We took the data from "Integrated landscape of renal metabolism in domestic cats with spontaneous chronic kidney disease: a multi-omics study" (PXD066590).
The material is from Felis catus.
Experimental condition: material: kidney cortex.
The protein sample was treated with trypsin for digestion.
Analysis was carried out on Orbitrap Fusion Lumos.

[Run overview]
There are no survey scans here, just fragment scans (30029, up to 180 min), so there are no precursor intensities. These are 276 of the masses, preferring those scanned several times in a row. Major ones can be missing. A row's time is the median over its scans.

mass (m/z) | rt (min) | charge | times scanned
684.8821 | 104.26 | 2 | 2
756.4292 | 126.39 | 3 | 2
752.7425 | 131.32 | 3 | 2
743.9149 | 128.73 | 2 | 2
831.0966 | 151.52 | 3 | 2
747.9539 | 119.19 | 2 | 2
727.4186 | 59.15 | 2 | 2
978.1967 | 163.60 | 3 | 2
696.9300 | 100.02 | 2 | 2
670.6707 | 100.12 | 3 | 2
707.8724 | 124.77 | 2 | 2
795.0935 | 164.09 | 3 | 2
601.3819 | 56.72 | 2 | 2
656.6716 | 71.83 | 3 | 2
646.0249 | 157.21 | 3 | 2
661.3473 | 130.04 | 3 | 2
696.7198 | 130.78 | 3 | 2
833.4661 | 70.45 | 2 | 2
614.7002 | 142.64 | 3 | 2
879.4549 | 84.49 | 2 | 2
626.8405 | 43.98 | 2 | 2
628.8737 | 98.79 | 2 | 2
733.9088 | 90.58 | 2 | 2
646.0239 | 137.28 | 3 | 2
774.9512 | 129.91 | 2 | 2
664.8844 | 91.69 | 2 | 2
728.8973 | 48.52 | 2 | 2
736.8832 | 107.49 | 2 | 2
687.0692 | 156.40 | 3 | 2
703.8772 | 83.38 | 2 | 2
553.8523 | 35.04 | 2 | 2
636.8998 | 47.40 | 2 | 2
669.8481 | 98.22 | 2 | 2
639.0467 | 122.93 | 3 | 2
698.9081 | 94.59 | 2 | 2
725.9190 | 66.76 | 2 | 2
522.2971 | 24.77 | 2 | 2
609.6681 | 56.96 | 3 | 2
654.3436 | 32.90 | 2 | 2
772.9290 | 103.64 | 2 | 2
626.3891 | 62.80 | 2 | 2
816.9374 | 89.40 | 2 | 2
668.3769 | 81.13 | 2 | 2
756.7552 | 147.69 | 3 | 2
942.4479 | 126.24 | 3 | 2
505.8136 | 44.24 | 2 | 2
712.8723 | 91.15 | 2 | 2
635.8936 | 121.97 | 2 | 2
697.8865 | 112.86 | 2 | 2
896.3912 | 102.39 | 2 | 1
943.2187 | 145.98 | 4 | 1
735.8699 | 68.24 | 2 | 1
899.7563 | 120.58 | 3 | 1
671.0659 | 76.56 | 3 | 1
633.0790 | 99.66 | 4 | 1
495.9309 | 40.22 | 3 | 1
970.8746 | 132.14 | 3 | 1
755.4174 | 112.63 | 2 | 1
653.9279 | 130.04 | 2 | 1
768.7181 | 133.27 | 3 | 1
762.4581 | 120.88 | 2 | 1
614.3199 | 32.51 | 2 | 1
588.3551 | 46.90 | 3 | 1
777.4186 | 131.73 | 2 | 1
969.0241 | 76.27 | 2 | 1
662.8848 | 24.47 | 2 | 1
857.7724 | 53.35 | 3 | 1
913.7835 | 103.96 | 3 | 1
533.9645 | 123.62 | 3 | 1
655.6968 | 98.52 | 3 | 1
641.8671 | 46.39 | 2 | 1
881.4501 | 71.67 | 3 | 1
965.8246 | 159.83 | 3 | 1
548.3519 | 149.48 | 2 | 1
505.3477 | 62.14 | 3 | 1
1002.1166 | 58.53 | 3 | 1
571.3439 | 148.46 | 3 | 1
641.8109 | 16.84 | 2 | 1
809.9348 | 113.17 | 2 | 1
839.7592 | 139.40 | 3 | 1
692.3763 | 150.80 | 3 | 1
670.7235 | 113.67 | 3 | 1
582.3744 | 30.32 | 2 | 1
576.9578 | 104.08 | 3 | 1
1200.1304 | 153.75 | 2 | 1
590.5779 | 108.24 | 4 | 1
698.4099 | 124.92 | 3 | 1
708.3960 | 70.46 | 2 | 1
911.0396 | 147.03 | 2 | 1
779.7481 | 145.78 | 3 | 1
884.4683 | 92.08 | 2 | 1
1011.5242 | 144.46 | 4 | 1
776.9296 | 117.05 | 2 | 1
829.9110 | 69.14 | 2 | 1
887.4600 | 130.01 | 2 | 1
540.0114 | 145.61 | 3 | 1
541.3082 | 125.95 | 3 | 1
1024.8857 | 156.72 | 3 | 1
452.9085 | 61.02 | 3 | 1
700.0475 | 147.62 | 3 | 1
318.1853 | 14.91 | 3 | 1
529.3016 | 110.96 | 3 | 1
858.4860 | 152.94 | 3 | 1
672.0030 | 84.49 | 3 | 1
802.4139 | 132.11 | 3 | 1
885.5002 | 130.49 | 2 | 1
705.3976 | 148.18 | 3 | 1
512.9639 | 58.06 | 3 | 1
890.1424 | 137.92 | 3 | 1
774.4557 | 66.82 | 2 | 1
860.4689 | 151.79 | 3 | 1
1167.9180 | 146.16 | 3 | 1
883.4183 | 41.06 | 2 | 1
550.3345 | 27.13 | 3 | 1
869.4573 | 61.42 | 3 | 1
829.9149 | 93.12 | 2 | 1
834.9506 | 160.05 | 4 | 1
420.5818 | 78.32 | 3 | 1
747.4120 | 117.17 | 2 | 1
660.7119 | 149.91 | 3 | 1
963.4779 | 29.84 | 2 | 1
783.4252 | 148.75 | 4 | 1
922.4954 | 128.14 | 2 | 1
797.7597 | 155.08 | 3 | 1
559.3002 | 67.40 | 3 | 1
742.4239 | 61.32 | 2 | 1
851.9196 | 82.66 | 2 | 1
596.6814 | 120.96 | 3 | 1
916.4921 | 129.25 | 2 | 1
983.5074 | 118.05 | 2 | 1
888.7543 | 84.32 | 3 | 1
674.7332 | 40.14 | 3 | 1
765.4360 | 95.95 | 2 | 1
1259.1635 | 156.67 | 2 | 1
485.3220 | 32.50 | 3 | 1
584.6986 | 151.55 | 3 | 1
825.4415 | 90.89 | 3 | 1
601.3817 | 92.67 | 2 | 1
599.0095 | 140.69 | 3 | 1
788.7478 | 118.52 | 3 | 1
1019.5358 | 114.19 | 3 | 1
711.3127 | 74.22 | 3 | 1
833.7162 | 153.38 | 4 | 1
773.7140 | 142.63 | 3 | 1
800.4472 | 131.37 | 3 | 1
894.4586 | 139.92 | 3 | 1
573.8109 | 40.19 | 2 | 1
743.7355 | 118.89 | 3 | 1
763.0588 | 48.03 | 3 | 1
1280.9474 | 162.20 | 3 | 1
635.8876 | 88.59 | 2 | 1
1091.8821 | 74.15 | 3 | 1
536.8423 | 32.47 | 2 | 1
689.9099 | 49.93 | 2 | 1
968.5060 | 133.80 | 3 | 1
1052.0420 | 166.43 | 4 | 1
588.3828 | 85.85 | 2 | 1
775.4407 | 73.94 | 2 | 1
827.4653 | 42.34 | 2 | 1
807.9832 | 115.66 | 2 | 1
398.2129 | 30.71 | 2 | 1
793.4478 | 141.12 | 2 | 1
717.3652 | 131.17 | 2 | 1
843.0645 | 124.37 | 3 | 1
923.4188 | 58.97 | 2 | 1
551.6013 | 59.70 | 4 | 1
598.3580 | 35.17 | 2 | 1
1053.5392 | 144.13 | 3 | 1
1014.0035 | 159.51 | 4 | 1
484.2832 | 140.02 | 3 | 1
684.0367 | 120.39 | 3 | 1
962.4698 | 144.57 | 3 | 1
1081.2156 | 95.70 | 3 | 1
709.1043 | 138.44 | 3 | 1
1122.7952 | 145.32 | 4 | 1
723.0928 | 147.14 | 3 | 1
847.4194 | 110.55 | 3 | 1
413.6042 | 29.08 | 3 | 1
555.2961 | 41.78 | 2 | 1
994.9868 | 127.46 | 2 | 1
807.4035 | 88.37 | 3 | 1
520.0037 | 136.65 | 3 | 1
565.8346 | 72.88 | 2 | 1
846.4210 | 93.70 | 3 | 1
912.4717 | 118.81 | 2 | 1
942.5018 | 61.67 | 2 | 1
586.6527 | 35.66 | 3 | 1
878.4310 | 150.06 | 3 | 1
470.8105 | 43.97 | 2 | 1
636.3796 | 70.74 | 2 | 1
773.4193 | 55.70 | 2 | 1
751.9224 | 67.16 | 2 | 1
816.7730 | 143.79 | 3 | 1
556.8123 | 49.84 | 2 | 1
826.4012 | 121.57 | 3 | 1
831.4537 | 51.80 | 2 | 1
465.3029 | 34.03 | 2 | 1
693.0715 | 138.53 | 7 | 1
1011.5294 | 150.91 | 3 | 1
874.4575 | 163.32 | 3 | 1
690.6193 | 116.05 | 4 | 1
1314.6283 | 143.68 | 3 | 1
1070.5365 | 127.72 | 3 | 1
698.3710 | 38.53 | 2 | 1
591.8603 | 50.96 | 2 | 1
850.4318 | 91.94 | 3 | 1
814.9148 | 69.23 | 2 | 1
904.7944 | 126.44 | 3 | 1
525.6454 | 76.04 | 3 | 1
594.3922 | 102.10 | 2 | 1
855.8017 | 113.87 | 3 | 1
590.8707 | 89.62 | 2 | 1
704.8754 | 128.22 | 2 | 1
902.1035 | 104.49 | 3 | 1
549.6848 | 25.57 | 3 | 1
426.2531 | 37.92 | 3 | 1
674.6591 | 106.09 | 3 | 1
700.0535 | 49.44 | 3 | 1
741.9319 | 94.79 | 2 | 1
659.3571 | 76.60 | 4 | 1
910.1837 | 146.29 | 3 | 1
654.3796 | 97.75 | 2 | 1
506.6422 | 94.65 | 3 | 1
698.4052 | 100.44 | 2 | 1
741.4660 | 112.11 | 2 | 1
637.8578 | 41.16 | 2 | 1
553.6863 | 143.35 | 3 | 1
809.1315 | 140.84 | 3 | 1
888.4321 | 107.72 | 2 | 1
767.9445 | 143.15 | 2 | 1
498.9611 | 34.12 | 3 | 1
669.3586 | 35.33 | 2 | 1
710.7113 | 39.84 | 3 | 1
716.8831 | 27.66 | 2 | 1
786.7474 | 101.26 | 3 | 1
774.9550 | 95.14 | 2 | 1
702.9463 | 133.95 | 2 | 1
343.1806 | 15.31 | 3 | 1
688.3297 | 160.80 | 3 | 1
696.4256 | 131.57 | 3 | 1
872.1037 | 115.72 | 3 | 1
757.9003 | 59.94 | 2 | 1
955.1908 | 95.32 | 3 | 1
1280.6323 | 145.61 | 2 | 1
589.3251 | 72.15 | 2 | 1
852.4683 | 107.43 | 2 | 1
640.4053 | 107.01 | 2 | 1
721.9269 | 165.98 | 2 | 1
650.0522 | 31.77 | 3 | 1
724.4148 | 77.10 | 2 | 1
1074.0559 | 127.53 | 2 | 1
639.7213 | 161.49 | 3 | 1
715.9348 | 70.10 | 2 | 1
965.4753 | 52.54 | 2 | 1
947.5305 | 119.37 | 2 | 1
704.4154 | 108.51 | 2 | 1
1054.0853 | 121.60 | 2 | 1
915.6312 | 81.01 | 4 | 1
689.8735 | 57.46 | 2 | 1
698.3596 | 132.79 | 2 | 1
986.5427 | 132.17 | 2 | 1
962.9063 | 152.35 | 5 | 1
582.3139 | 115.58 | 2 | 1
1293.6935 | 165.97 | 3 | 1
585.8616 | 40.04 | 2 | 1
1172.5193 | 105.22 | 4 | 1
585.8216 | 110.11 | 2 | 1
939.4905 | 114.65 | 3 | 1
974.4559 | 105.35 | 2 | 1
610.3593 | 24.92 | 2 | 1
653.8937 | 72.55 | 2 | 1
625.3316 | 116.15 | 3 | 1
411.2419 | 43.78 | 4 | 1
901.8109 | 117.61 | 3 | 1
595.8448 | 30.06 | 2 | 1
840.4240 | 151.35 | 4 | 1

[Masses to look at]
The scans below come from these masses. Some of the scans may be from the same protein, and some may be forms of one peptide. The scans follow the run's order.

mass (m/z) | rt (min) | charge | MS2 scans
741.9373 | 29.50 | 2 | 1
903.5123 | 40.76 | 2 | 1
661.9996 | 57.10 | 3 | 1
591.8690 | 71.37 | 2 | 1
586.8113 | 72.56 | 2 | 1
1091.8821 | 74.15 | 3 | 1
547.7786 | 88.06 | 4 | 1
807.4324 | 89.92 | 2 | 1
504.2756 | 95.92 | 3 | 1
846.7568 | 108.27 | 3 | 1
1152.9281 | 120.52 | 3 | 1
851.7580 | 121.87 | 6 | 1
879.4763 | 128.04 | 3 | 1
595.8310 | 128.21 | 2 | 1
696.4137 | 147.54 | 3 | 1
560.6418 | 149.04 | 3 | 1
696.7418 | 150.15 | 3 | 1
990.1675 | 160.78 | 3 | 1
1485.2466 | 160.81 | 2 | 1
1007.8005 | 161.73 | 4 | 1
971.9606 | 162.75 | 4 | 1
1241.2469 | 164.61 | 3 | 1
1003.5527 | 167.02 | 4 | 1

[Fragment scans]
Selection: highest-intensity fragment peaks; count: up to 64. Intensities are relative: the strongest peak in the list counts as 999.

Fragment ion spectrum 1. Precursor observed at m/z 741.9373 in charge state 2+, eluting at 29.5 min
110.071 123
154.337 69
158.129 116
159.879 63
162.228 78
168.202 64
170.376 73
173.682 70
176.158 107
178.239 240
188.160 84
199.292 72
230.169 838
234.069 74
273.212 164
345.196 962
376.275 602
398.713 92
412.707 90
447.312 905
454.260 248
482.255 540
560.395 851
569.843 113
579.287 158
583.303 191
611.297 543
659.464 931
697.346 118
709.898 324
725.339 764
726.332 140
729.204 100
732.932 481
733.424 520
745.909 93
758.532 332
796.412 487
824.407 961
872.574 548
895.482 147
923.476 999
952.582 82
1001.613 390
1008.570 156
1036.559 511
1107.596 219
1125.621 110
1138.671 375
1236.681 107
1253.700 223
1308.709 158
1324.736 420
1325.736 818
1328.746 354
Peak identities: 376.275 is y1 | 447.312 is y2 | 560.395 is y3 | 659.464 is y4 | 758.532 is y5 | 872.574 is y6 | 1001.613 is y7 | 1138.671 is y8 | 569.843 is y8(2+) | 345.196 is b1 | 482.255 is b2 | 611.297 is b3 | 725.339 is b4 | 824.407 is b5 | 412.707 is b5(2+) | 923.476 is b6 | 1036.559 is b7 | 1107.596 is b8 | 454.260 is a2 | 583.303 is a3 | 697.346 is a4 | 796.412 is a5 | 895.482 is a6 | 1008.570 is a7 | 732.932 is prec-H2O(2+) | 733.424 is prec-NH3(2+) | 110.071 is immonium H | 230.169 is whole tag
Putative peptide: (tmt)-DHENVVIAK(tmt) 99%
Source protein: Protein disulfide-isomerase (P4HB, A0ABI7YP54)

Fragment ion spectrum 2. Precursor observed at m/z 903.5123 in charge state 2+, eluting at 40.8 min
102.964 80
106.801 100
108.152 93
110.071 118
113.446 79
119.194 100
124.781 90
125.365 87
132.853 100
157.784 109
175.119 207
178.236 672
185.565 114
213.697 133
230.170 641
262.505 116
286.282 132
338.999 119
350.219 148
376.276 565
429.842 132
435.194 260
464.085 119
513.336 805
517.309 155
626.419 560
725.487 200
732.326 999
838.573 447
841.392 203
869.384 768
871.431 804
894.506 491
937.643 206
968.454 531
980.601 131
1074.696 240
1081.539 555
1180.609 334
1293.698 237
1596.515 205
Peak identities: 376.276 is y1 | 513.336 is y2 | 626.419 is y3 | 725.487 is y4 | 838.573 is y5 | 937.643 is y6 | 1074.696 is y7 | 732.326 is b4 | 869.384 is b5 | 435.194 is b5(2+) | 968.454 is b6 | 1081.539 is b7 | 1180.609 is b8 | 1293.698 is b9 | 841.392 is a5 | 894.506 is prec-H2O(2+) | 350.219 is internal HVL | 110.071 is immonium H | 230.170 is whole tag
Putative peptide: (tmt)-EEEDHVLVLHK(tmt) 99%
Source protein: Protein disulfide-isomerase (P4HB, A0ABI7YP54)

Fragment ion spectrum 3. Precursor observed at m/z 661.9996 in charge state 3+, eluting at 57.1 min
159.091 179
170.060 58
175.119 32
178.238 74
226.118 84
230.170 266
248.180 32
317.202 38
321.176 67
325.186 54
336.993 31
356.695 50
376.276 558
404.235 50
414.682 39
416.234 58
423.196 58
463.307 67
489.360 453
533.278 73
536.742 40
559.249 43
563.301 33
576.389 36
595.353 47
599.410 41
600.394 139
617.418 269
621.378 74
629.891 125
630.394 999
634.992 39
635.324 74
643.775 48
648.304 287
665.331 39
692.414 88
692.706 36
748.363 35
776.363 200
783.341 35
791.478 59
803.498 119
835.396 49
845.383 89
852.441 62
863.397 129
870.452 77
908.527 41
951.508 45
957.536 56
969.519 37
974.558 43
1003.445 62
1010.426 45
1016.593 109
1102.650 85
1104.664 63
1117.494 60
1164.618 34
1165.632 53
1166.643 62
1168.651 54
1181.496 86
Peak identities: 376.276 is y1 | 489.360 is y2 | 617.418 is y3 | 803.498 is y4 | 974.558 is y6 | 317.202 is b1 | 404.235 is b2 | 533.278 is b3 | 648.304 is b4 | 776.363 is b5 | 863.397 is b6 | 1010.426 is b7 | 1181.496 is b9 | 599.410 is y3-H2O | 600.394 is y3-NH3 | 957.536 is y6-NH3 | 845.383 is b6-H2O | 1117.494 is b9-CH4SO | 748.363 is a5 | 835.396 is a6 | 159.091 is immonium W | 230.170 is whole tag
Putative peptide: (tmt)-SSEDQSM(ox)GNWQIK(tmt) 99%
Source protein: Lamin A/C (LMNA, A0ABI7X8J7)

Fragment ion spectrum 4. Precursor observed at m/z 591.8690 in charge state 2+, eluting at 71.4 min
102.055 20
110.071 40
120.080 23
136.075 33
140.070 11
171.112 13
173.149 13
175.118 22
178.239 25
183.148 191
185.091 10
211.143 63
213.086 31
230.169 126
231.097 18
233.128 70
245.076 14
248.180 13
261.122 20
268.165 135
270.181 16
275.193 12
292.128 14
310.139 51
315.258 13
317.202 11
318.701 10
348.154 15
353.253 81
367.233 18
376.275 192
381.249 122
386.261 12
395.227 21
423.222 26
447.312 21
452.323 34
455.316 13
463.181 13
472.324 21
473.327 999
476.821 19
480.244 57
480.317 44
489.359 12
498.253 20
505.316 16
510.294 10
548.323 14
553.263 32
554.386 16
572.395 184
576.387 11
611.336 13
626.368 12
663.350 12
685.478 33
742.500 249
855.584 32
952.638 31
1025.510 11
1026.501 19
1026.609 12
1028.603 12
Peak identities: 376.275 is y1 | 473.327 is y2 | 572.395 is y3 | 685.478 is y4 | 742.500 is y5 | 855.584 is y6 | 952.638 is y7 | 476.821 is y7(2+) | 231.097 is b2 | 498.253 is b5 | 611.336 is b6 | 455.316 is y2-H2O | 554.386 is y3-H2O | 213.086 is b2-H2O | 310.139 is b3-H2O | 423.222 is b4-H2O | 480.244 is b5-H2O | 102.055 is a1 | 171.112 is internal IG | 183.148 is internal PI-CO | 211.143 is internal PI | 268.165 is internal PIG | 270.181 is internal GLV | 367.233 is internal GLVP | 381.249 is internal PIGL | 480.317 is internal PIGLV | 230.169 is whole tag
Putative peptide: ETPIGLVPK(tmt) 99%
Source protein: phosphoenolpyruvate carboxykinase (GTP) (PCK2, A0ABI7ZXR9)

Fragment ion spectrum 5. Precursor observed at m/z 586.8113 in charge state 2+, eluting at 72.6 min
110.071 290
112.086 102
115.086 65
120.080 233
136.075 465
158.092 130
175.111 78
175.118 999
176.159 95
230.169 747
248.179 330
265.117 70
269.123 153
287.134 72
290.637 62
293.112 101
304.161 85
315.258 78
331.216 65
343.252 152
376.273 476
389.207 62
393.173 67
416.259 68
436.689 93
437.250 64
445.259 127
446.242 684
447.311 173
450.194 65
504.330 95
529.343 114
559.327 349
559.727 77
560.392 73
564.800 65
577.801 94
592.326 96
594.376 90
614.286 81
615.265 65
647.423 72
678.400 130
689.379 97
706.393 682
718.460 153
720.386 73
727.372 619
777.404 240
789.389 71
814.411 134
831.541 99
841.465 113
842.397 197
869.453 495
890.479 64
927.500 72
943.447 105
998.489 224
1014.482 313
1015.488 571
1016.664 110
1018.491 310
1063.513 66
Peak identities: 175.118 is y1 | 304.161 is y2 | 614.286 is y4 | 727.372 is y5 | 842.397 is y6 | 331.216 is b1 | 446.242 is b2 | 559.327 is b3 | 706.393 is b4 | 869.453 is b5 | 998.489 is b6 | 158.092 is y1-NH3 | 287.134 is y2-NH3 | 450.194 is y3-NH3 | 678.400 is a4 | 841.465 is a5 | 577.801 is prec-H2O(2+) | 265.117 is internal YE-CO | 293.112 is internal YE | 112.086 is immonium R-NH3 | 120.080 is immonium F | 136.075 is immonium Y | 230.169 is whole tag
Putative peptide: (tmt)-TDLFYER 99%
Source protein: PHD finger protein 5A (PHF5A, A0ABI8AG18)

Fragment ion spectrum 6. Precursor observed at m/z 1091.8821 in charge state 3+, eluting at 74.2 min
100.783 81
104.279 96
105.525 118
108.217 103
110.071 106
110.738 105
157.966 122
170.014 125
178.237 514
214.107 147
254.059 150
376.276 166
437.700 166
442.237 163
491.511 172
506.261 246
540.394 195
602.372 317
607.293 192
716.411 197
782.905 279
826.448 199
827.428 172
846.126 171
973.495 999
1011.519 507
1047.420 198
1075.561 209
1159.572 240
Peak identities: 376.276 is y1 | 602.372 is y3 | 716.411 is y4 | 973.495 is y6 | 1159.572 is y7 | 826.448 is b5 | 442.237 is b6(2+) | 1011.519 is b7 | 506.261 is b7(2+) | 782.905 is b13(2+) | 607.293 is internal PVSHW | 110.071 is immonium H
Putative peptide: (tmt)-C(cam)LHSVGQPLTGQGEPVSHWPC(cam)NPEK(tmt) picked at isotope +1 90%
Source protein: phosphoenolpyruvate carboxykinase (GTP) (PCK2, A0ABI7ZXR9)

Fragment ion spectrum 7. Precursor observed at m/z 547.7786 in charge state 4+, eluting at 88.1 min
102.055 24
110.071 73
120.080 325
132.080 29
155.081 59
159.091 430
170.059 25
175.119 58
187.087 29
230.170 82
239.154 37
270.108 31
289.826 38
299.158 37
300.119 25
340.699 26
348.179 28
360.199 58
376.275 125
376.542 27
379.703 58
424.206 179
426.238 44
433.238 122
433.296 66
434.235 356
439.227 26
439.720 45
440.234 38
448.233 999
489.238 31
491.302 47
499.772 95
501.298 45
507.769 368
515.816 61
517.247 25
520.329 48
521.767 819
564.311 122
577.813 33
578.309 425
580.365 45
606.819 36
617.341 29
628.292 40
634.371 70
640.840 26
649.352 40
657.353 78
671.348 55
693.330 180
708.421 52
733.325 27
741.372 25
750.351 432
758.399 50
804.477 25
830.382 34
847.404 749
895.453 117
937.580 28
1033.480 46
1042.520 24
Peak identities: 175.119 is y1 | 360.199 is y3 | 489.238 is y4 | 693.330 is y6 | 750.351 is y7 | 847.404 is y8 | 424.206 is y8(2+) | 1033.480 is y9 | 517.247 is y9(2+) | 501.298 is b2 | 758.399 is b5 | 379.703 is b5(2+) | 895.453 is b6 | 448.233 is b6(2+) | 299.158 is b6(3+) | 1042.520 is b7 | 521.767 is b7(2+) | 348.179 is b7(3+) | 578.309 is b8(2+) | 671.348 is b9(2+) | 733.325 is y7-NH3 | 830.382 is y8-NH3 | 741.372 is b5-NH3 | 439.227 is b6-H2O(2+) | 439.720 is b6-NH3(2+) | 155.081 is internal PG | 102.055 is immonium E | 110.071 is immonium H | 120.080 is immonium F | 159.091 is immonium W | 230.170 is whole tag
Putative peptide: (tmt)-RDEAGHFLWPGFGENAR 99%
Source protein: phosphoenolpyruvate carboxykinase (GTP) (PCK2, A0ABI7ZXR9)

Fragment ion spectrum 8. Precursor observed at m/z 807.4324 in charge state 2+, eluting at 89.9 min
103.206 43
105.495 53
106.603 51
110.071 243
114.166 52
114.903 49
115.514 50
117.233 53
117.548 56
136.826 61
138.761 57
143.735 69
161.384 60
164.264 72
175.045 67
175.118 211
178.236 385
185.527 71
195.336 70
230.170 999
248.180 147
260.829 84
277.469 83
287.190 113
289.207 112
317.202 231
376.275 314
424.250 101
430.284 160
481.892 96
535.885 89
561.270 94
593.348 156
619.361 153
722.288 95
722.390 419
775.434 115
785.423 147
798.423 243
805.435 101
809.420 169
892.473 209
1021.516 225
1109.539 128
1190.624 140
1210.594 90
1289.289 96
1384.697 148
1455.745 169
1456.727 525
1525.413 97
Peak identities: 376.275 is y1 | 619.361 is y3 | 805.435 is y4 | 892.473 is y5 | 1021.516 is y6 | 317.202 is b1 | 430.284 is b2 | 593.348 is b3 | 722.390 is b4 | 809.420 is b5 | 1109.539 is b7 | 289.207 is a1 | 798.423 is prec-H2O(2+) | 230.170 is whole tag
Putative peptide: (tmt)-SLYESWNEK(tmt) 99%
Source protein: Folate hydrolase 1 (FOLH1, A0ABI7Y0K5)

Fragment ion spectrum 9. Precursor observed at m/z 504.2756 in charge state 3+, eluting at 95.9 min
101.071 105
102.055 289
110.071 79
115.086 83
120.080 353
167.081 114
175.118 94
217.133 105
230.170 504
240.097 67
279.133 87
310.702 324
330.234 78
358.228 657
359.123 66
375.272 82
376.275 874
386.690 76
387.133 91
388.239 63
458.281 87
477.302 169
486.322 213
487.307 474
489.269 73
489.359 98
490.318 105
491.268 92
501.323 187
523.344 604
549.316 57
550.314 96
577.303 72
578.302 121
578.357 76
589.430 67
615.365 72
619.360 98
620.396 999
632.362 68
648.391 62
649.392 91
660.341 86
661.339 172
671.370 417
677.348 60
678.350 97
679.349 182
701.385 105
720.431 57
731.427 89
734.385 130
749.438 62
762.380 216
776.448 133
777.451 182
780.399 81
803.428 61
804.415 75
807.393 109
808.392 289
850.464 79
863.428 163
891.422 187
Peak identities: 376.275 is y1 | 523.344 is y2 | 620.396 is y3 | 310.702 is y3(2+) | 749.438 is y4 | 577.303 is y7(2+) | 358.228 is b1 | 762.380 is b4 | 891.422 is b5 | 731.427 is y4-H2O | 330.234 is a1 | 477.302 is a2 | 734.385 is a4 | 863.428 is a5 | 387.133 is internal PC(cam)E | 101.071 is immonium Q | 102.055 is immonium E | 120.080 is immonium F | 230.170 is whole tag
Putative peptide: (tmt)-QFPC(cam)EPFK(tmt) 99%
Source protein: Aspartate--tRNA ligase, cytoplasmic (DARS1, A0ABI7YHC1)

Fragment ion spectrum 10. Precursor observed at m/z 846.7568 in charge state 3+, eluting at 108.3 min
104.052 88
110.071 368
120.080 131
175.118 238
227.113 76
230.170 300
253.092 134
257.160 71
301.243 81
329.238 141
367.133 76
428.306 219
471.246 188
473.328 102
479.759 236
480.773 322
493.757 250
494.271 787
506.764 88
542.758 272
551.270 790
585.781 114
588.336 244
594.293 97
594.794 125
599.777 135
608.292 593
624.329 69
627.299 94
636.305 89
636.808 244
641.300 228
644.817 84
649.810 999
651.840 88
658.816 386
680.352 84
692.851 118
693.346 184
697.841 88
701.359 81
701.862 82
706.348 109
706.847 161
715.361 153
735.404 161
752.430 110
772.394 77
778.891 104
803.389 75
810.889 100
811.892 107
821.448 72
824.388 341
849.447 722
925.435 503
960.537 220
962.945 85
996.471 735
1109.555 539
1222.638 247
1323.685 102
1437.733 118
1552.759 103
Peak identities: 175.118 is y1 | 494.271 is y4 | 824.388 is y8 | 925.435 is y9 | 996.471 is y10 | 1109.555 is y11 | 1222.638 is y12 | 1323.685 is y13 | 1437.733 is y14 | 1552.759 is y15 | 329.238 is b1 | 428.306 is b2 | 588.336 is b3 | 735.404 is b4 | 849.447 is b5 | 493.757 is b6(2+) | 551.270 is b7(2+) | 608.292 is b8(2+) | 658.816 is b9(2+) | 715.361 is b10(2+) | 257.160 is y2-NH3 | 542.758 is b7-NH3(2+) | 599.777 is b8-NH3(2+) | 649.810 is b9-H2O(2+) | 706.348 is b10-H2O(2+) | 706.847 is b10-NH3(2+) | 301.243 is a1 | 821.448 is a5 | 253.092 is internal HD | 367.133 is internal NHD | 110.071 is immonium H | 120.080 is immonium F | 230.170 is whole tag
Putative peptide: (tmt)-VVC(cam)FNHDNTLLATGGTDGYVR 99%
Source protein: Prolactin regulatory element-binding protein (PREB, A0ABI7XE37)

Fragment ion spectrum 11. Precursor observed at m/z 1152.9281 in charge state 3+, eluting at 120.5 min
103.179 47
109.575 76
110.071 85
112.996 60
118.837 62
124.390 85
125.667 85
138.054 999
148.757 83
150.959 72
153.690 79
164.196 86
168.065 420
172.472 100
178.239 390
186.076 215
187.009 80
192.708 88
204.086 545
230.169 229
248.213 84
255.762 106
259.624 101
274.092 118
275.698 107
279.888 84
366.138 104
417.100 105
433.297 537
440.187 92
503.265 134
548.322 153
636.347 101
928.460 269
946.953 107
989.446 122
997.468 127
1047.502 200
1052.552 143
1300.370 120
Peak identities: 433.297 is y2 | 548.322 is y3 | 1052.552 is y8 | 636.347 is b4 | 928.460 is b6 | 997.468 is b16(2+) | 110.071 is immonium H | 230.169 is whole tag
Putative peptide: (tmt)-SGVYYEPAC(cam)TQTVNHGVLVVGYGNLN(deam)GK(tmt) picked at isotope +1 60%
Source protein: Cathepsin S (CTSS, A0ABI7ZVM4), if the peptide is right

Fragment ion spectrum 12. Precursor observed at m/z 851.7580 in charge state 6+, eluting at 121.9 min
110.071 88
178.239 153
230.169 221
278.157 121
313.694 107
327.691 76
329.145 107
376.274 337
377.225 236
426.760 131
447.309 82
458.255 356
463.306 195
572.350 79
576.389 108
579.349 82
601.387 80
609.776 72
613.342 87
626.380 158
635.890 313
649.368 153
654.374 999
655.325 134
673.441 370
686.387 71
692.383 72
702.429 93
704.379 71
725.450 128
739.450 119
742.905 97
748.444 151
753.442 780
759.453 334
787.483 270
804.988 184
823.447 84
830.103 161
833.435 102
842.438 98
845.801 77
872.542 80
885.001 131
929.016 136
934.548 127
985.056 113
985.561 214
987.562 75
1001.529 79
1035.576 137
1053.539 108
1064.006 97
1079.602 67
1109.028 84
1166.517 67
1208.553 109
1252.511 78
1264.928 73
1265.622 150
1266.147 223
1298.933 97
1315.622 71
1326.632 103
Peak identities: 376.274 is y1 | 463.306 is y2 | 626.380 is y3 | 313.694 is y3(2+) | 1053.539 is y13(2+) | 110.071 is immonium H | 230.169 is whole tag
Putative peptide: (tmt)-N(deam)GQWISDTLPTAEEGIQEQEEGK(tmt)NHM(ox)YLFEGK(tmt)DYSK(tmt) 35%
Source protein: Chromodomain helicase DNA binding protein 1 like (CHD1L, A0ABI8AD16), if the peptide is right

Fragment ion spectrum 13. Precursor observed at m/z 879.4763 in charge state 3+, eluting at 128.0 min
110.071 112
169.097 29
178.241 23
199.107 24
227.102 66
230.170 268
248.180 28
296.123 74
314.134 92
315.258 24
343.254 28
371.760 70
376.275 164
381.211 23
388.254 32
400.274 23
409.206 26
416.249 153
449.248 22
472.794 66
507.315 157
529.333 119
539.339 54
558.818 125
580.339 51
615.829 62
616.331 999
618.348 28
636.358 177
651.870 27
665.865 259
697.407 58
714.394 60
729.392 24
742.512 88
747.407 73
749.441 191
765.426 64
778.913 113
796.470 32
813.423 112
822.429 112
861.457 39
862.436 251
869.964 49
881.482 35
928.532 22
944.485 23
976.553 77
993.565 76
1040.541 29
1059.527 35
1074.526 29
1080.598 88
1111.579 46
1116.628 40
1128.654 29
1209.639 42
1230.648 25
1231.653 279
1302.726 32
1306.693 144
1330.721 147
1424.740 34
Peak identities: 376.275 is y1 | 507.315 is y2 | 636.358 is y3 | 749.441 is y4 | 993.565 is y6 | 1080.598 is y7 | 1209.639 is y8 | 1306.693 is y9 | 472.794 is b4(2+) | 1116.628 is b6 | 558.818 is b6(2+) | 1231.653 is b7 | 616.331 is b7(2+) | 1330.721 is b8 | 665.865 is b8(2+) | 714.394 is b9(2+) | 778.913 is b10(2+) | 822.429 is b11(2+) | 944.485 is b13(2+) | 618.348 is y3-H2O | 813.423 is b11-H2O(2+) | 869.964 is b12-H2O(2+) | 1302.726 is a8 | 199.107 is internal PE-CO | 227.102 is internal PE | 296.123 is internal PES-H2O | 314.134 is internal PES | 230.170 is whole tag
Putative peptide: (tmt)-K(tmt)EVEGDDVPESIMLEMK(tmt) 99%
Source protein: Uncharacterized protein (HNRNPUL2, A0ABI7YLJ9)

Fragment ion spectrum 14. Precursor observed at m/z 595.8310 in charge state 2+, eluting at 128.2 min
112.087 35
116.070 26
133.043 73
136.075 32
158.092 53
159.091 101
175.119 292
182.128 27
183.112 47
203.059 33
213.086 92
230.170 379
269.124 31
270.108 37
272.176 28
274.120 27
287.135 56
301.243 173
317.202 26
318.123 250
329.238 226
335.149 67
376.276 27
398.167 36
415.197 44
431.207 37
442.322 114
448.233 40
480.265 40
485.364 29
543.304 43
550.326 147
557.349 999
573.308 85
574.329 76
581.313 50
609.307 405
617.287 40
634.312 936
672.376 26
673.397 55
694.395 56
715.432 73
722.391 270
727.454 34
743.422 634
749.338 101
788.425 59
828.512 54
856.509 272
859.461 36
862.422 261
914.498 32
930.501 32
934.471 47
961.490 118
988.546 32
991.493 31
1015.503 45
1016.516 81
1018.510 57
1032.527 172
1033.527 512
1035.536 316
Peak identities: 175.119 is y1 | 335.149 is y2 | 448.233 is y3 | 634.312 is y4 | 749.338 is y5 | 862.422 is y6 | 329.238 is b1 | 442.322 is b2 | 557.349 is b3 | 743.422 is b4 | 856.509 is b5 | 158.092 is y1-NH3 | 318.123 is y2-NH3 | 431.207 is y3-NH3 | 617.287 is y4-NH3 | 301.243 is a1 | 715.432 is a4 | 828.512 is a5 | 274.120 is internal IC(cam) | 415.197 is internal LDW | 112.087 is immonium R-NH3 | 133.043 is immonium C(cam) | 159.091 is immonium W | 230.170 is whole tag
Putative peptide: (tmt)-VLDWIC(cam)R 99%
Source protein: phosphoenolpyruvate carboxykinase (GTP) (PCK2, A0ABI7ZXR9)
Probable second peptide in the scan: (tmt)-EVDIGLAADVGTLQR (3+, m/z 596.00): 573.308 is b3 | 574.329 is y5 | 673.397 is y6 | 788.425 is y7 | 859.461 is y8 | 930.501 is y9

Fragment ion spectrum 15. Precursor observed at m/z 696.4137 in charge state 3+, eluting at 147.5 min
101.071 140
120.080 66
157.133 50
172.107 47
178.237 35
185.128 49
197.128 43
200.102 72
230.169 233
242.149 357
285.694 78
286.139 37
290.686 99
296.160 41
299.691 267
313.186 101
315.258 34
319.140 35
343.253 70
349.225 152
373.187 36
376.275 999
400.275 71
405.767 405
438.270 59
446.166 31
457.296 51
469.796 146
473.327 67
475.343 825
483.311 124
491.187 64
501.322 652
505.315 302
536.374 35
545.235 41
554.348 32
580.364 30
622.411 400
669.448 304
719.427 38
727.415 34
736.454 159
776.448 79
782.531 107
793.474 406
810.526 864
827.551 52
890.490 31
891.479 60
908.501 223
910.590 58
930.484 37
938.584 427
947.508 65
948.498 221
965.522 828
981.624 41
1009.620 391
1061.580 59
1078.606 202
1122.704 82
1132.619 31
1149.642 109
Peak identities: 376.275 is y1 | 475.343 is y2 | 622.411 is y3 | 736.454 is y4 | 793.474 is y5 | 908.501 is y6 | 965.522 is y7 | 1078.606 is y8 | 1149.642 is y9 | 343.253 is b1 | 400.275 is b2 | 501.322 is b3 | 810.526 is b6 | 938.584 is b7 | 1009.620 is b8 | 1122.704 is b9 | 719.427 is y4-NH3 | 776.448 is y5-NH3 | 890.490 is y6-H2O | 891.479 is y6-NH3 | 947.508 is y7-H2O | 948.498 is y7-NH3 | 1061.580 is y8-NH3 | 1132.619 is y9-NH3 | 483.311 is b3-H2O | 580.364 is b4-H2O | 315.258 is a1 | 473.327 is a3 | 782.531 is a6 | 910.590 is a7 | 981.624 is a8 | 157.133 is internal AL-CO | 172.107 is internal QA-CO | 185.128 is internal AL | 197.128 is internal PV | 200.102 is internal QA | 242.149 is internal LQ | 286.139 is internal LGD | 313.186 is internal LQA | 319.140 is internal GNF | 438.270 is internal PVLQ | 101.071 is immonium Q | 120.080 is immonium F | 230.169 is whole tag
Putative peptide: (tmt)-LGTPVLQALGDGNFVK(tmt) 99%
Source protein: phosphoenolpyruvate carboxykinase (GTP) (PCK2, A0ABI7ZXR9)

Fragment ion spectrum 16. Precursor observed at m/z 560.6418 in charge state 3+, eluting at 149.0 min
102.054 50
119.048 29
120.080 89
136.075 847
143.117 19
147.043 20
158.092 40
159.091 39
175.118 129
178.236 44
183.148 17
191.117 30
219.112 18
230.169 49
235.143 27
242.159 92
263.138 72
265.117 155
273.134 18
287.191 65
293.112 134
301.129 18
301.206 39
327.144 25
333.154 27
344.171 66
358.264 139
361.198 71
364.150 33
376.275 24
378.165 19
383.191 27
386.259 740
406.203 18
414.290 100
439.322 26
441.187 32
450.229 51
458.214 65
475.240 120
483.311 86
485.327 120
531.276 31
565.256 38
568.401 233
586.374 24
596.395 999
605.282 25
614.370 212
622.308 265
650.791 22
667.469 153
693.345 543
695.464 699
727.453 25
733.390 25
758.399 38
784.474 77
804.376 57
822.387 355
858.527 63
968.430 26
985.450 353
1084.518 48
Peak identities: 175.118 is y1 | 361.198 is y2 | 475.240 is y3 | 622.308 is y4 | 693.345 is y5 | 822.387 is y6 | 985.450 is y7 | 1084.518 is y8 | 287.191 is b1 | 386.259 is b2 | 483.311 is b3 | 596.395 is b4 | 695.464 is b5 | 858.527 is b6 | 158.092 is y1-NH3 | 344.171 is y2-NH3 | 458.214 is y3-NH3 | 605.282 is y4-NH3 | 804.376 is y6-H2O | 968.430 is y7-NH3 | 358.264 is a2 | 568.401 is a4 | 667.469 is a5 | 191.117 is internal AF-CO | 219.112 is internal AF | 235.143 is internal VY-CO | 263.138 is internal VY | 265.117 is internal YE-CO | 273.134 is internal NW-CO | 293.112 is internal YE | 301.129 is internal NW | 333.154 is internal AFN | 364.150 is internal YEA | 102.054 is immonium E | 120.080 is immonium F | 136.075 is immonium Y | 159.091 is immonium W | 230.169 is whole tag
Putative peptide: (tmt)-GVPLVYEAFNWR 99%
Source protein: phosphoenolpyruvate carboxykinase (GTP) (PCK2, A0ABI7ZXR9)

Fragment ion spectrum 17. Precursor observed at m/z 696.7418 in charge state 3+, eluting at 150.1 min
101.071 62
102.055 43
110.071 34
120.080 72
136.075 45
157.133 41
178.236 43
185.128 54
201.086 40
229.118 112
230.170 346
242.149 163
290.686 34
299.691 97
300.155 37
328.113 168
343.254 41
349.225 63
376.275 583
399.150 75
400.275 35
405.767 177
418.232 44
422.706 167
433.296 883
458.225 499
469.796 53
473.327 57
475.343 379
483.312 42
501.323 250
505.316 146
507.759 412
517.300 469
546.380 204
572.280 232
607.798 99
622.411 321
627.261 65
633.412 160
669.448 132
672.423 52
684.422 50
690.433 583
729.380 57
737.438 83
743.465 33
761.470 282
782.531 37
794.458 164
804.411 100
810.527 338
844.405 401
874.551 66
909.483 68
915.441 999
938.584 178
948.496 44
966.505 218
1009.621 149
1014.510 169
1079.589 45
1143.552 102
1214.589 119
Against scan 15, the neutral mass is about 0.98 Da heavier. Recurring here: that scan's b2, b3, b6, b7, b8, y1, y2 and y3. Shifted by that mass: that scan's y4 to 737.438, y5 to 794.458, y6 to 909.483, y7 to 966.505, y8 to 1079.589.
Peak identities: 376.275 is y1 | 475.343 is y2 | 622.411 is y3 | 737.438 is y4 | 794.458 is y5 | 909.483 is y6 | 966.505 is y7 | 1079.589 is y8 | 343.254 is b1 | 400.275 is b2 | 501.323 is b3 | 810.527 is b6 | 938.584 is b7 | 1009.621 is b8 | 948.496 is y7-H2O | 483.312 is b3-H2O | 473.327 is a3 | 782.531 is a6 | 242.149 is internal ALG | 101.071 is immonium Q | 120.080 is immonium F | 230.170 is whole tag
Putative peptide: (tmt)-LGTPVLQALGDGN(deam)FVK(tmt) 99%
Source protein: phosphoenolpyruvate carboxykinase (GTP) (PCK2, A0ABI7ZXR9)

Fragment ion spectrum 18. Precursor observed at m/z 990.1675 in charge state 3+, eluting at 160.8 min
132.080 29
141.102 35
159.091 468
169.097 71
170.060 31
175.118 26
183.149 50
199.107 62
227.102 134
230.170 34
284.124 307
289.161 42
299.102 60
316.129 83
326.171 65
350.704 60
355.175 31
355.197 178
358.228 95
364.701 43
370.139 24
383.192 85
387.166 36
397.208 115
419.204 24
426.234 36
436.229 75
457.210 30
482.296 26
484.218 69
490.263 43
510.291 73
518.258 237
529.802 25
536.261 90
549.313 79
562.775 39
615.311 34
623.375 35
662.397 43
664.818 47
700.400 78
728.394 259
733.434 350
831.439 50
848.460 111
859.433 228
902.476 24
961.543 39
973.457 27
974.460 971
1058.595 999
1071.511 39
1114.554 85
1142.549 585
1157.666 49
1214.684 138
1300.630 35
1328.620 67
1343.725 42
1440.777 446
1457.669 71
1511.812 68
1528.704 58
Peak identities: 175.118 is y1 | 289.161 is y3 | 436.229 is y4 | 549.313 is y5 | 662.397 is y6 | 733.434 is y7 | 848.460 is y8 | 961.543 is y9 | 1058.595 is y10 | 529.802 is y10(2+) | 1157.666 is y11 | 1214.684 is y12 | 1343.725 is y13 | 1440.777 is y14 | 1511.812 is y15 | 358.228 is b1 | 518.258 is b2 | 615.311 is b3 | 728.394 is b4 | 859.433 is b5 | 974.460 is b6 | 1071.511 is b7 | 1142.549 is b8 | 1328.620 is b9 | 1457.669 is b10 | 1528.704 is b11 | 419.204 is y4-NH3 | 831.439 is y8-NH3 | 490.263 is a2 | 700.400 is a4 | 1114.554 is a8 | 1300.630 is a9 | 141.102 is internal PA-CO | 169.097 is internal PA | 199.107 is internal PE-CO | 227.102 is internal PE | 284.124 is internal DPA | 316.129 is internal WE | 326.171 is internal PID | 355.175 is internal PAW | 383.192 is internal PEGV | 387.166 is internal AWE | 397.208 is internal PIDA | 457.210 is internal PIMD | 484.218 is internal PAWE | 510.291 is internal PIDAI | 623.375 is internal PIDAII | 159.091 is immonium W | 230.170 is whole tag
Putative peptide: (tmt)-QC(cam)PIMDPAWEAPEGVPIDAIIFGGR 99%
Source protein: phosphoenolpyruvate carboxykinase (GTP) (PCK2, A0ABI7ZXR9)

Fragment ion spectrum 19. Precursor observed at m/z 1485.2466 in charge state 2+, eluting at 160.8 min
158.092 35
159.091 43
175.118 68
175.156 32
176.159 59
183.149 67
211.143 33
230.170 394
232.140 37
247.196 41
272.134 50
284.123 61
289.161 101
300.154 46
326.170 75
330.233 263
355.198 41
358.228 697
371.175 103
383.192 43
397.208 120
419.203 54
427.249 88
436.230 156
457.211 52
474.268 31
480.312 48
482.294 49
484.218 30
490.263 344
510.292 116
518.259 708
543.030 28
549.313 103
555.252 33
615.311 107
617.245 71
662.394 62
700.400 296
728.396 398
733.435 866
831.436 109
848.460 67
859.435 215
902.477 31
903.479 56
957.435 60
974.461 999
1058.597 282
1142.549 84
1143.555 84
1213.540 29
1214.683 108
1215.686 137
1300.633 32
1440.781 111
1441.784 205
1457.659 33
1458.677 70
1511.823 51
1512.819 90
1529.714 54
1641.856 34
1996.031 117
Peak identities: 175.118 is y1 | 232.140 is y2 | 289.161 is y3 | 436.230 is y4 | 549.313 is y5 | 662.394 is y6 | 733.435 is y7 | 848.460 is y8 | 1058.597 is y10 | 1214.683 is y12 | 1440.781 is y14 | 1511.823 is y15 | 358.228 is b1 | 518.259 is b2 | 615.311 is b3 | 728.396 is b4 | 859.435 is b5 | 974.461 is b6 | 1142.549 is b8 | 158.092 is y1-NH3 | 272.134 is y3-NH3 | 419.203 is y4-NH3 | 831.436 is y8-NH3 | 957.435 is b6-NH3 | 330.233 is a1 | 490.263 is a2 | 700.400 is a4 | 183.149 is internal PI-CO | 211.143 is internal PI | 284.123 is internal DPA | 300.154 is internal IDA | 326.170 is internal PID | 371.175 is internal C(cam)PI | 383.192 is internal PEGV | 397.208 is internal PIDA | 457.211 is internal PIMD | 484.218 is internal PAWE | 510.292 is internal PIDAI | 555.252 is internal PAWEA | 159.091 is immonium W | 230.170 is whole tag | 1143.555 is b8 iso1 | 1215.686 is y12 iso1 | 1441.784 is y14 iso1 | 1512.819 is y15 iso1
Putative peptide: (tmt)-QC(cam)PIMDPAWEAPEGVPIDAIIFGGR picked at isotope +1 99%
Source protein: phosphoenolpyruvate carboxykinase (GTP) (PCK2, A0ABI7ZXR9)

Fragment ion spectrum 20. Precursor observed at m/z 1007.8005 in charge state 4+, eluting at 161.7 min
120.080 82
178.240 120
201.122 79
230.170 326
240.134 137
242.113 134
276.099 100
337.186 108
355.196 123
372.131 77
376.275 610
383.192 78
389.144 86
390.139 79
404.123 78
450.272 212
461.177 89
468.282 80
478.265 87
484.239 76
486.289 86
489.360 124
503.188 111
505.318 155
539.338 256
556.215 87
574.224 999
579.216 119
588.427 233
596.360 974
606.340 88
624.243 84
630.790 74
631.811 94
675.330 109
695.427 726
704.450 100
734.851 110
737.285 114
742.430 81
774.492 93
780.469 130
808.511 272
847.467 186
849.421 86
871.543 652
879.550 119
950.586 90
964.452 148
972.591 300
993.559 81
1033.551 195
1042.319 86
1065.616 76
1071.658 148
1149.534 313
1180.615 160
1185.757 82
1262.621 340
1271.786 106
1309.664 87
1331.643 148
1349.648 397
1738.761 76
Peak identities: 376.275 is y1 | 489.360 is y2 | 588.427 is y3 | 774.492 is y5 | 871.543 is y6 | 972.591 is y7 | 1071.658 is y8 | 1271.786 is y10 | 606.340 is b4 | 849.421 is b6 | 964.452 is b7 | 1149.534 is b9 | 1262.621 is b10 | 1349.648 is b11 | 1331.643 is b11-H2O | 240.134 is internal PAA | 242.113 is internal SPG | 276.099 is internal AGM(ox) | 355.196 is internal ISPG | 383.192 is internal PADV | 468.282 is internal PGSLL | 120.080 is immonium F | 230.170 is whole tag
Putative peptide: (tmt)-ASFANEDGQISPGSLLLAGAIAGM(ox)PAASLVTPADVIK(tmt) picked at isotope +1 45%; (tmt)-ASFANEDGQISP(ox)GSLLLAGAIAGMPAASLVTPADVIK(tmt) picked at isotope +1 40%
Positional isomers that this scan does not fully resolve.
Source protein: EF-hand domain-containing protein (SLC25A13, A0ABI7WB65)

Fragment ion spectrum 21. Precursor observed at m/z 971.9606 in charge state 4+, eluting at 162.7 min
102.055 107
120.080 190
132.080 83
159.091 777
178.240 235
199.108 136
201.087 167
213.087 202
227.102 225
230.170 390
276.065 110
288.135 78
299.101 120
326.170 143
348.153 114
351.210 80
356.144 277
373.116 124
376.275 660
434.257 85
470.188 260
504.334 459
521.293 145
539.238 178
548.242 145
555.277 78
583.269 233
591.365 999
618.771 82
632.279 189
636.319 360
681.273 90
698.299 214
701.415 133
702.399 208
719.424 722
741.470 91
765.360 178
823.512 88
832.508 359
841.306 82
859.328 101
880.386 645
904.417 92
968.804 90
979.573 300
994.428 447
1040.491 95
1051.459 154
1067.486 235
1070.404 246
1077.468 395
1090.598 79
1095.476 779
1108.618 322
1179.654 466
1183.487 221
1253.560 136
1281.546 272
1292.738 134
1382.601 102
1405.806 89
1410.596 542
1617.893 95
Peak identities: 376.275 is y1 | 504.334 is y2 | 591.365 is y3 | 719.424 is y4 | 832.508 is y5 | 979.573 is y6 | 1108.618 is y7 | 1179.654 is y8 | 1292.738 is y9 | 1617.893 is y12 | 434.257 is b2 | 521.293 is b3 | 636.319 is b4 | 765.360 is b5 | 880.386 is b6 | 994.428 is b7 | 1095.476 is b8 | 1281.546 is b9 | 1410.596 is b10 | 701.415 is y4-H2O | 702.399 is y4-NH3 | 351.210 is y4-H2O(2+) | 1090.598 is y7-H2O | 1077.468 is b8-H2O | 1067.486 is a8 | 1253.560 is a9 | 1382.601 is a10 | 199.108 is internal EP-CO | 201.087 is internal AE | 213.087 is internal PD | 227.102 is internal EP | 276.065 is internal DC(cam) | 288.135 is internal TW | 326.170 is internal PDL | 348.153 is internal AEF | 356.144 is internal EPE | 373.116 is internal DC(cam)P | 470.188 is internal PEEN | 583.269 is internal PEENL | 698.299 is internal PEENLD | 102.055 is immonium E | 120.080 is immonium F | 159.091 is immonium W | 230.170 is whole tag
Putative peptide: (tmt)-GFSDEDNTWEPEENLDC(cam)PDLIAEFLQSQK(tmt) 99%
Source protein: Chromobox 1 (CBX1, A0ABI8AHK1)

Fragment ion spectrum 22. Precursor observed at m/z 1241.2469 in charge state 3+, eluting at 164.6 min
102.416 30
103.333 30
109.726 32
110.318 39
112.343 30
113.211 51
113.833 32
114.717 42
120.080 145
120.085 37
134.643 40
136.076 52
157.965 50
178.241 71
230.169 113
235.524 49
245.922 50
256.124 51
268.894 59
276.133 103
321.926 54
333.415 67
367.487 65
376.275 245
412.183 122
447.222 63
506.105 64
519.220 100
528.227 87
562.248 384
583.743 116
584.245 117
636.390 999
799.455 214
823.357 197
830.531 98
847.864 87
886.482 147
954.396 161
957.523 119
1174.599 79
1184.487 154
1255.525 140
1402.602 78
Peak identities: 376.275 is y1 | 636.390 is y3 | 799.455 is y4 | 886.482 is y5 | 957.523 is y6 | 447.222 is b2 | 562.248 is b3 | 823.357 is b6 | 954.396 is b7 | 1184.487 is b9 | 1255.525 is b10 | 1402.602 is b11 | 276.133 is internal FQ | 120.080 is immonium F | 136.076 is immonium Y | 230.169 is whole tag
Putative peptide: (tmt)-GC(cam)N(deam)GGFMTEAFQYIIDNNGIDSEASYPYK(tmt) picked at isotope +1 90%
Source protein: Cathepsin S (CTSS, A0ABI7ZVM4)

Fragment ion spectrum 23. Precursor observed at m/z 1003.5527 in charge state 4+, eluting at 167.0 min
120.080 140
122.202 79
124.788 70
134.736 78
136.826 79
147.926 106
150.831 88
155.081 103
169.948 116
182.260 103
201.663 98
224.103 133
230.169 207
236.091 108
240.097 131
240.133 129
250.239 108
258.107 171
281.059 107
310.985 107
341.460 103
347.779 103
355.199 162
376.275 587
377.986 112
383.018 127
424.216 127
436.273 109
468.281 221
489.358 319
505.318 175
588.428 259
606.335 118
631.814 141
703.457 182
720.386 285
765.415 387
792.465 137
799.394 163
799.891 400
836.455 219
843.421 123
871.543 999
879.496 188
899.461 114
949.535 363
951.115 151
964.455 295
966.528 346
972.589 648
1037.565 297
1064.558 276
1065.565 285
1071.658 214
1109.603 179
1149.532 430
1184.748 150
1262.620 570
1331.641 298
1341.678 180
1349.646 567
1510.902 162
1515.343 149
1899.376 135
Peak identities: 376.275 is y1 | 489.358 is y2 | 588.428 is y3 | 703.457 is y4 | 871.543 is y6 | 436.273 is y6(2+) | 972.589 is y7 | 1071.658 is y8 | 1184.748 is y9 | 1510.902 is y13 | 720.386 is b5 | 964.455 is b7 | 1149.532 is b9 | 1262.620 is b10 | 1349.646 is b11 | 1331.641 is b11-H2O | 155.081 is internal PG | 240.133 is internal PAA | 355.199 is internal ISPG | 468.281 is internal PGSLL | 120.080 is immonium F | 230.169 is whole tag
Putative peptide: (tmt)-ASFANEDGQISPGSLLLAGAIAGMPAASLVTPADVIK(tmt) 90%
Source protein: EF-hand domain-containing protein (SLC25A13, A0ABI7WB65)
Probable second peptide in the scan: (tmt)-LC(cam)YVALDFEQEMATAASSSSLEK(tmt) (3+, m/z 1003.50): 505.318 is y2 | 765.415 is b4 | 792.465 is y5 | 836.455 is b5 | 879.496 is y6 | 949.535 is b6 | 966.528 is y7 | 1037.565 is y8 | 1064.558 is b7

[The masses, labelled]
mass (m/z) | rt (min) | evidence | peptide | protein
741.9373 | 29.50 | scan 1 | (tmt)-DHENVVIAK(tmt) | P4HB
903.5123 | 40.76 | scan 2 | (tmt)-EEEDHVLVLHK(tmt) | P4HB
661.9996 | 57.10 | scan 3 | (tmt)-SSEDQSM(ox)GNWQIK(tmt) | LMNA
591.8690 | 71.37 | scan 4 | ETPIGLVPK(tmt) | PCK2
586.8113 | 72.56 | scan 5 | (tmt)-TDLFYER | PHF5A
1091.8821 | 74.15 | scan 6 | (tmt)-C(cam)LHSVGQPLTGQGEPVSHWPC(cam)NPEK(tmt) picked at isotope +1 | PCK2
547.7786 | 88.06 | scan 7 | (tmt)-RDEAGHFLWPGFGENAR | PCK2
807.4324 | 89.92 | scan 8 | (tmt)-SLYESWNEK(tmt) | FOLH1
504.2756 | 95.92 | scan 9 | (tmt)-QFPC(cam)EPFK(tmt) | DARS1
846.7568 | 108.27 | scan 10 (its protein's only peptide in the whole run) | (tmt)-VVC(cam)FNHDNTLLATGGTDGYVR | PREB (rests on one peptide)
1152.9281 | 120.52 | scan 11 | (tmt)-SGVYYEPAC(cam)TQTVNHGVLVVGYGNLN(deam)GK(tmt) picked at isotope +1 (uncertain) | CTSS, if the peptide is right
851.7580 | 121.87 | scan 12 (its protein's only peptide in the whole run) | (tmt)-N(deam)GQWISDTLPTAEEGIQEQEEGK(tmt)NHM(ox)YLFEGK(tmt)DYSK(tmt) (only a guess) | CHD1L, if the peptide is right (rests on one peptide)
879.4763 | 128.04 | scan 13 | (tmt)-K(tmt)EVEGDDVPESIMLEMK(tmt) | HNRNPUL2
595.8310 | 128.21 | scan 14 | (tmt)-VLDWIC(cam)R | PCK2
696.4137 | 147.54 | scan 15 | (tmt)-LGTPVLQALGDGNFVK(tmt) | PCK2
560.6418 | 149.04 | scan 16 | (tmt)-GVPLVYEAFNWR | PCK2
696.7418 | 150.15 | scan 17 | (tmt)-LGTPVLQALGDGN(deam)FVK(tmt) | PCK2
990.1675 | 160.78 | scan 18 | (tmt)-QC(cam)PIMDPAWEAPEGVPIDAIIFGGR | PCK2
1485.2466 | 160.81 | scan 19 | (tmt)-QC(cam)PIMDPAWEAPEGVPIDAIIFGGR picked at isotope +1 | PCK2
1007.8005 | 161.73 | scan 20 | (tmt)-ASFANEDGQISPGSLLLAGAIAGM(ox)PAASLVTPADVIK(tmt) picked at isotope +1 (site uncertain) | SLC25A13
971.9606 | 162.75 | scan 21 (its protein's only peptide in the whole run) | (tmt)-GFSDEDNTWEPEENLDC(cam)PDLIAEFLQSQK(tmt) | CBX1 (rests on one peptide)
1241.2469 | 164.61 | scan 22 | (tmt)-GC(cam)N(deam)GGFMTEAFQYIIDNNGIDSEASYPYK(tmt) picked at isotope +1 | CTSS
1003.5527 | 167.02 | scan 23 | (tmt)-ASFANEDGQISPGSLLLAGAIAGMPAASLVTPADVIK(tmt) | SLC25A13

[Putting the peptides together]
- Scans 1 and 2: 2 peptides of Protein disulfide-isomerase (P4HB, A0ABI7YP54). These scans cover residues 23-33 and 418-426 of its 510 residues.
- Scans 4, 6, 7, 14, 15, 16, 17, 18 and 19: 7 peptides of phosphoenolpyruvate carboxykinase (GTP) (PCK2, A0ABI7ZXR9). These scans cover residues 194-234, 430-454, 458-469, 537-560 and 570-578 of its 640 residues.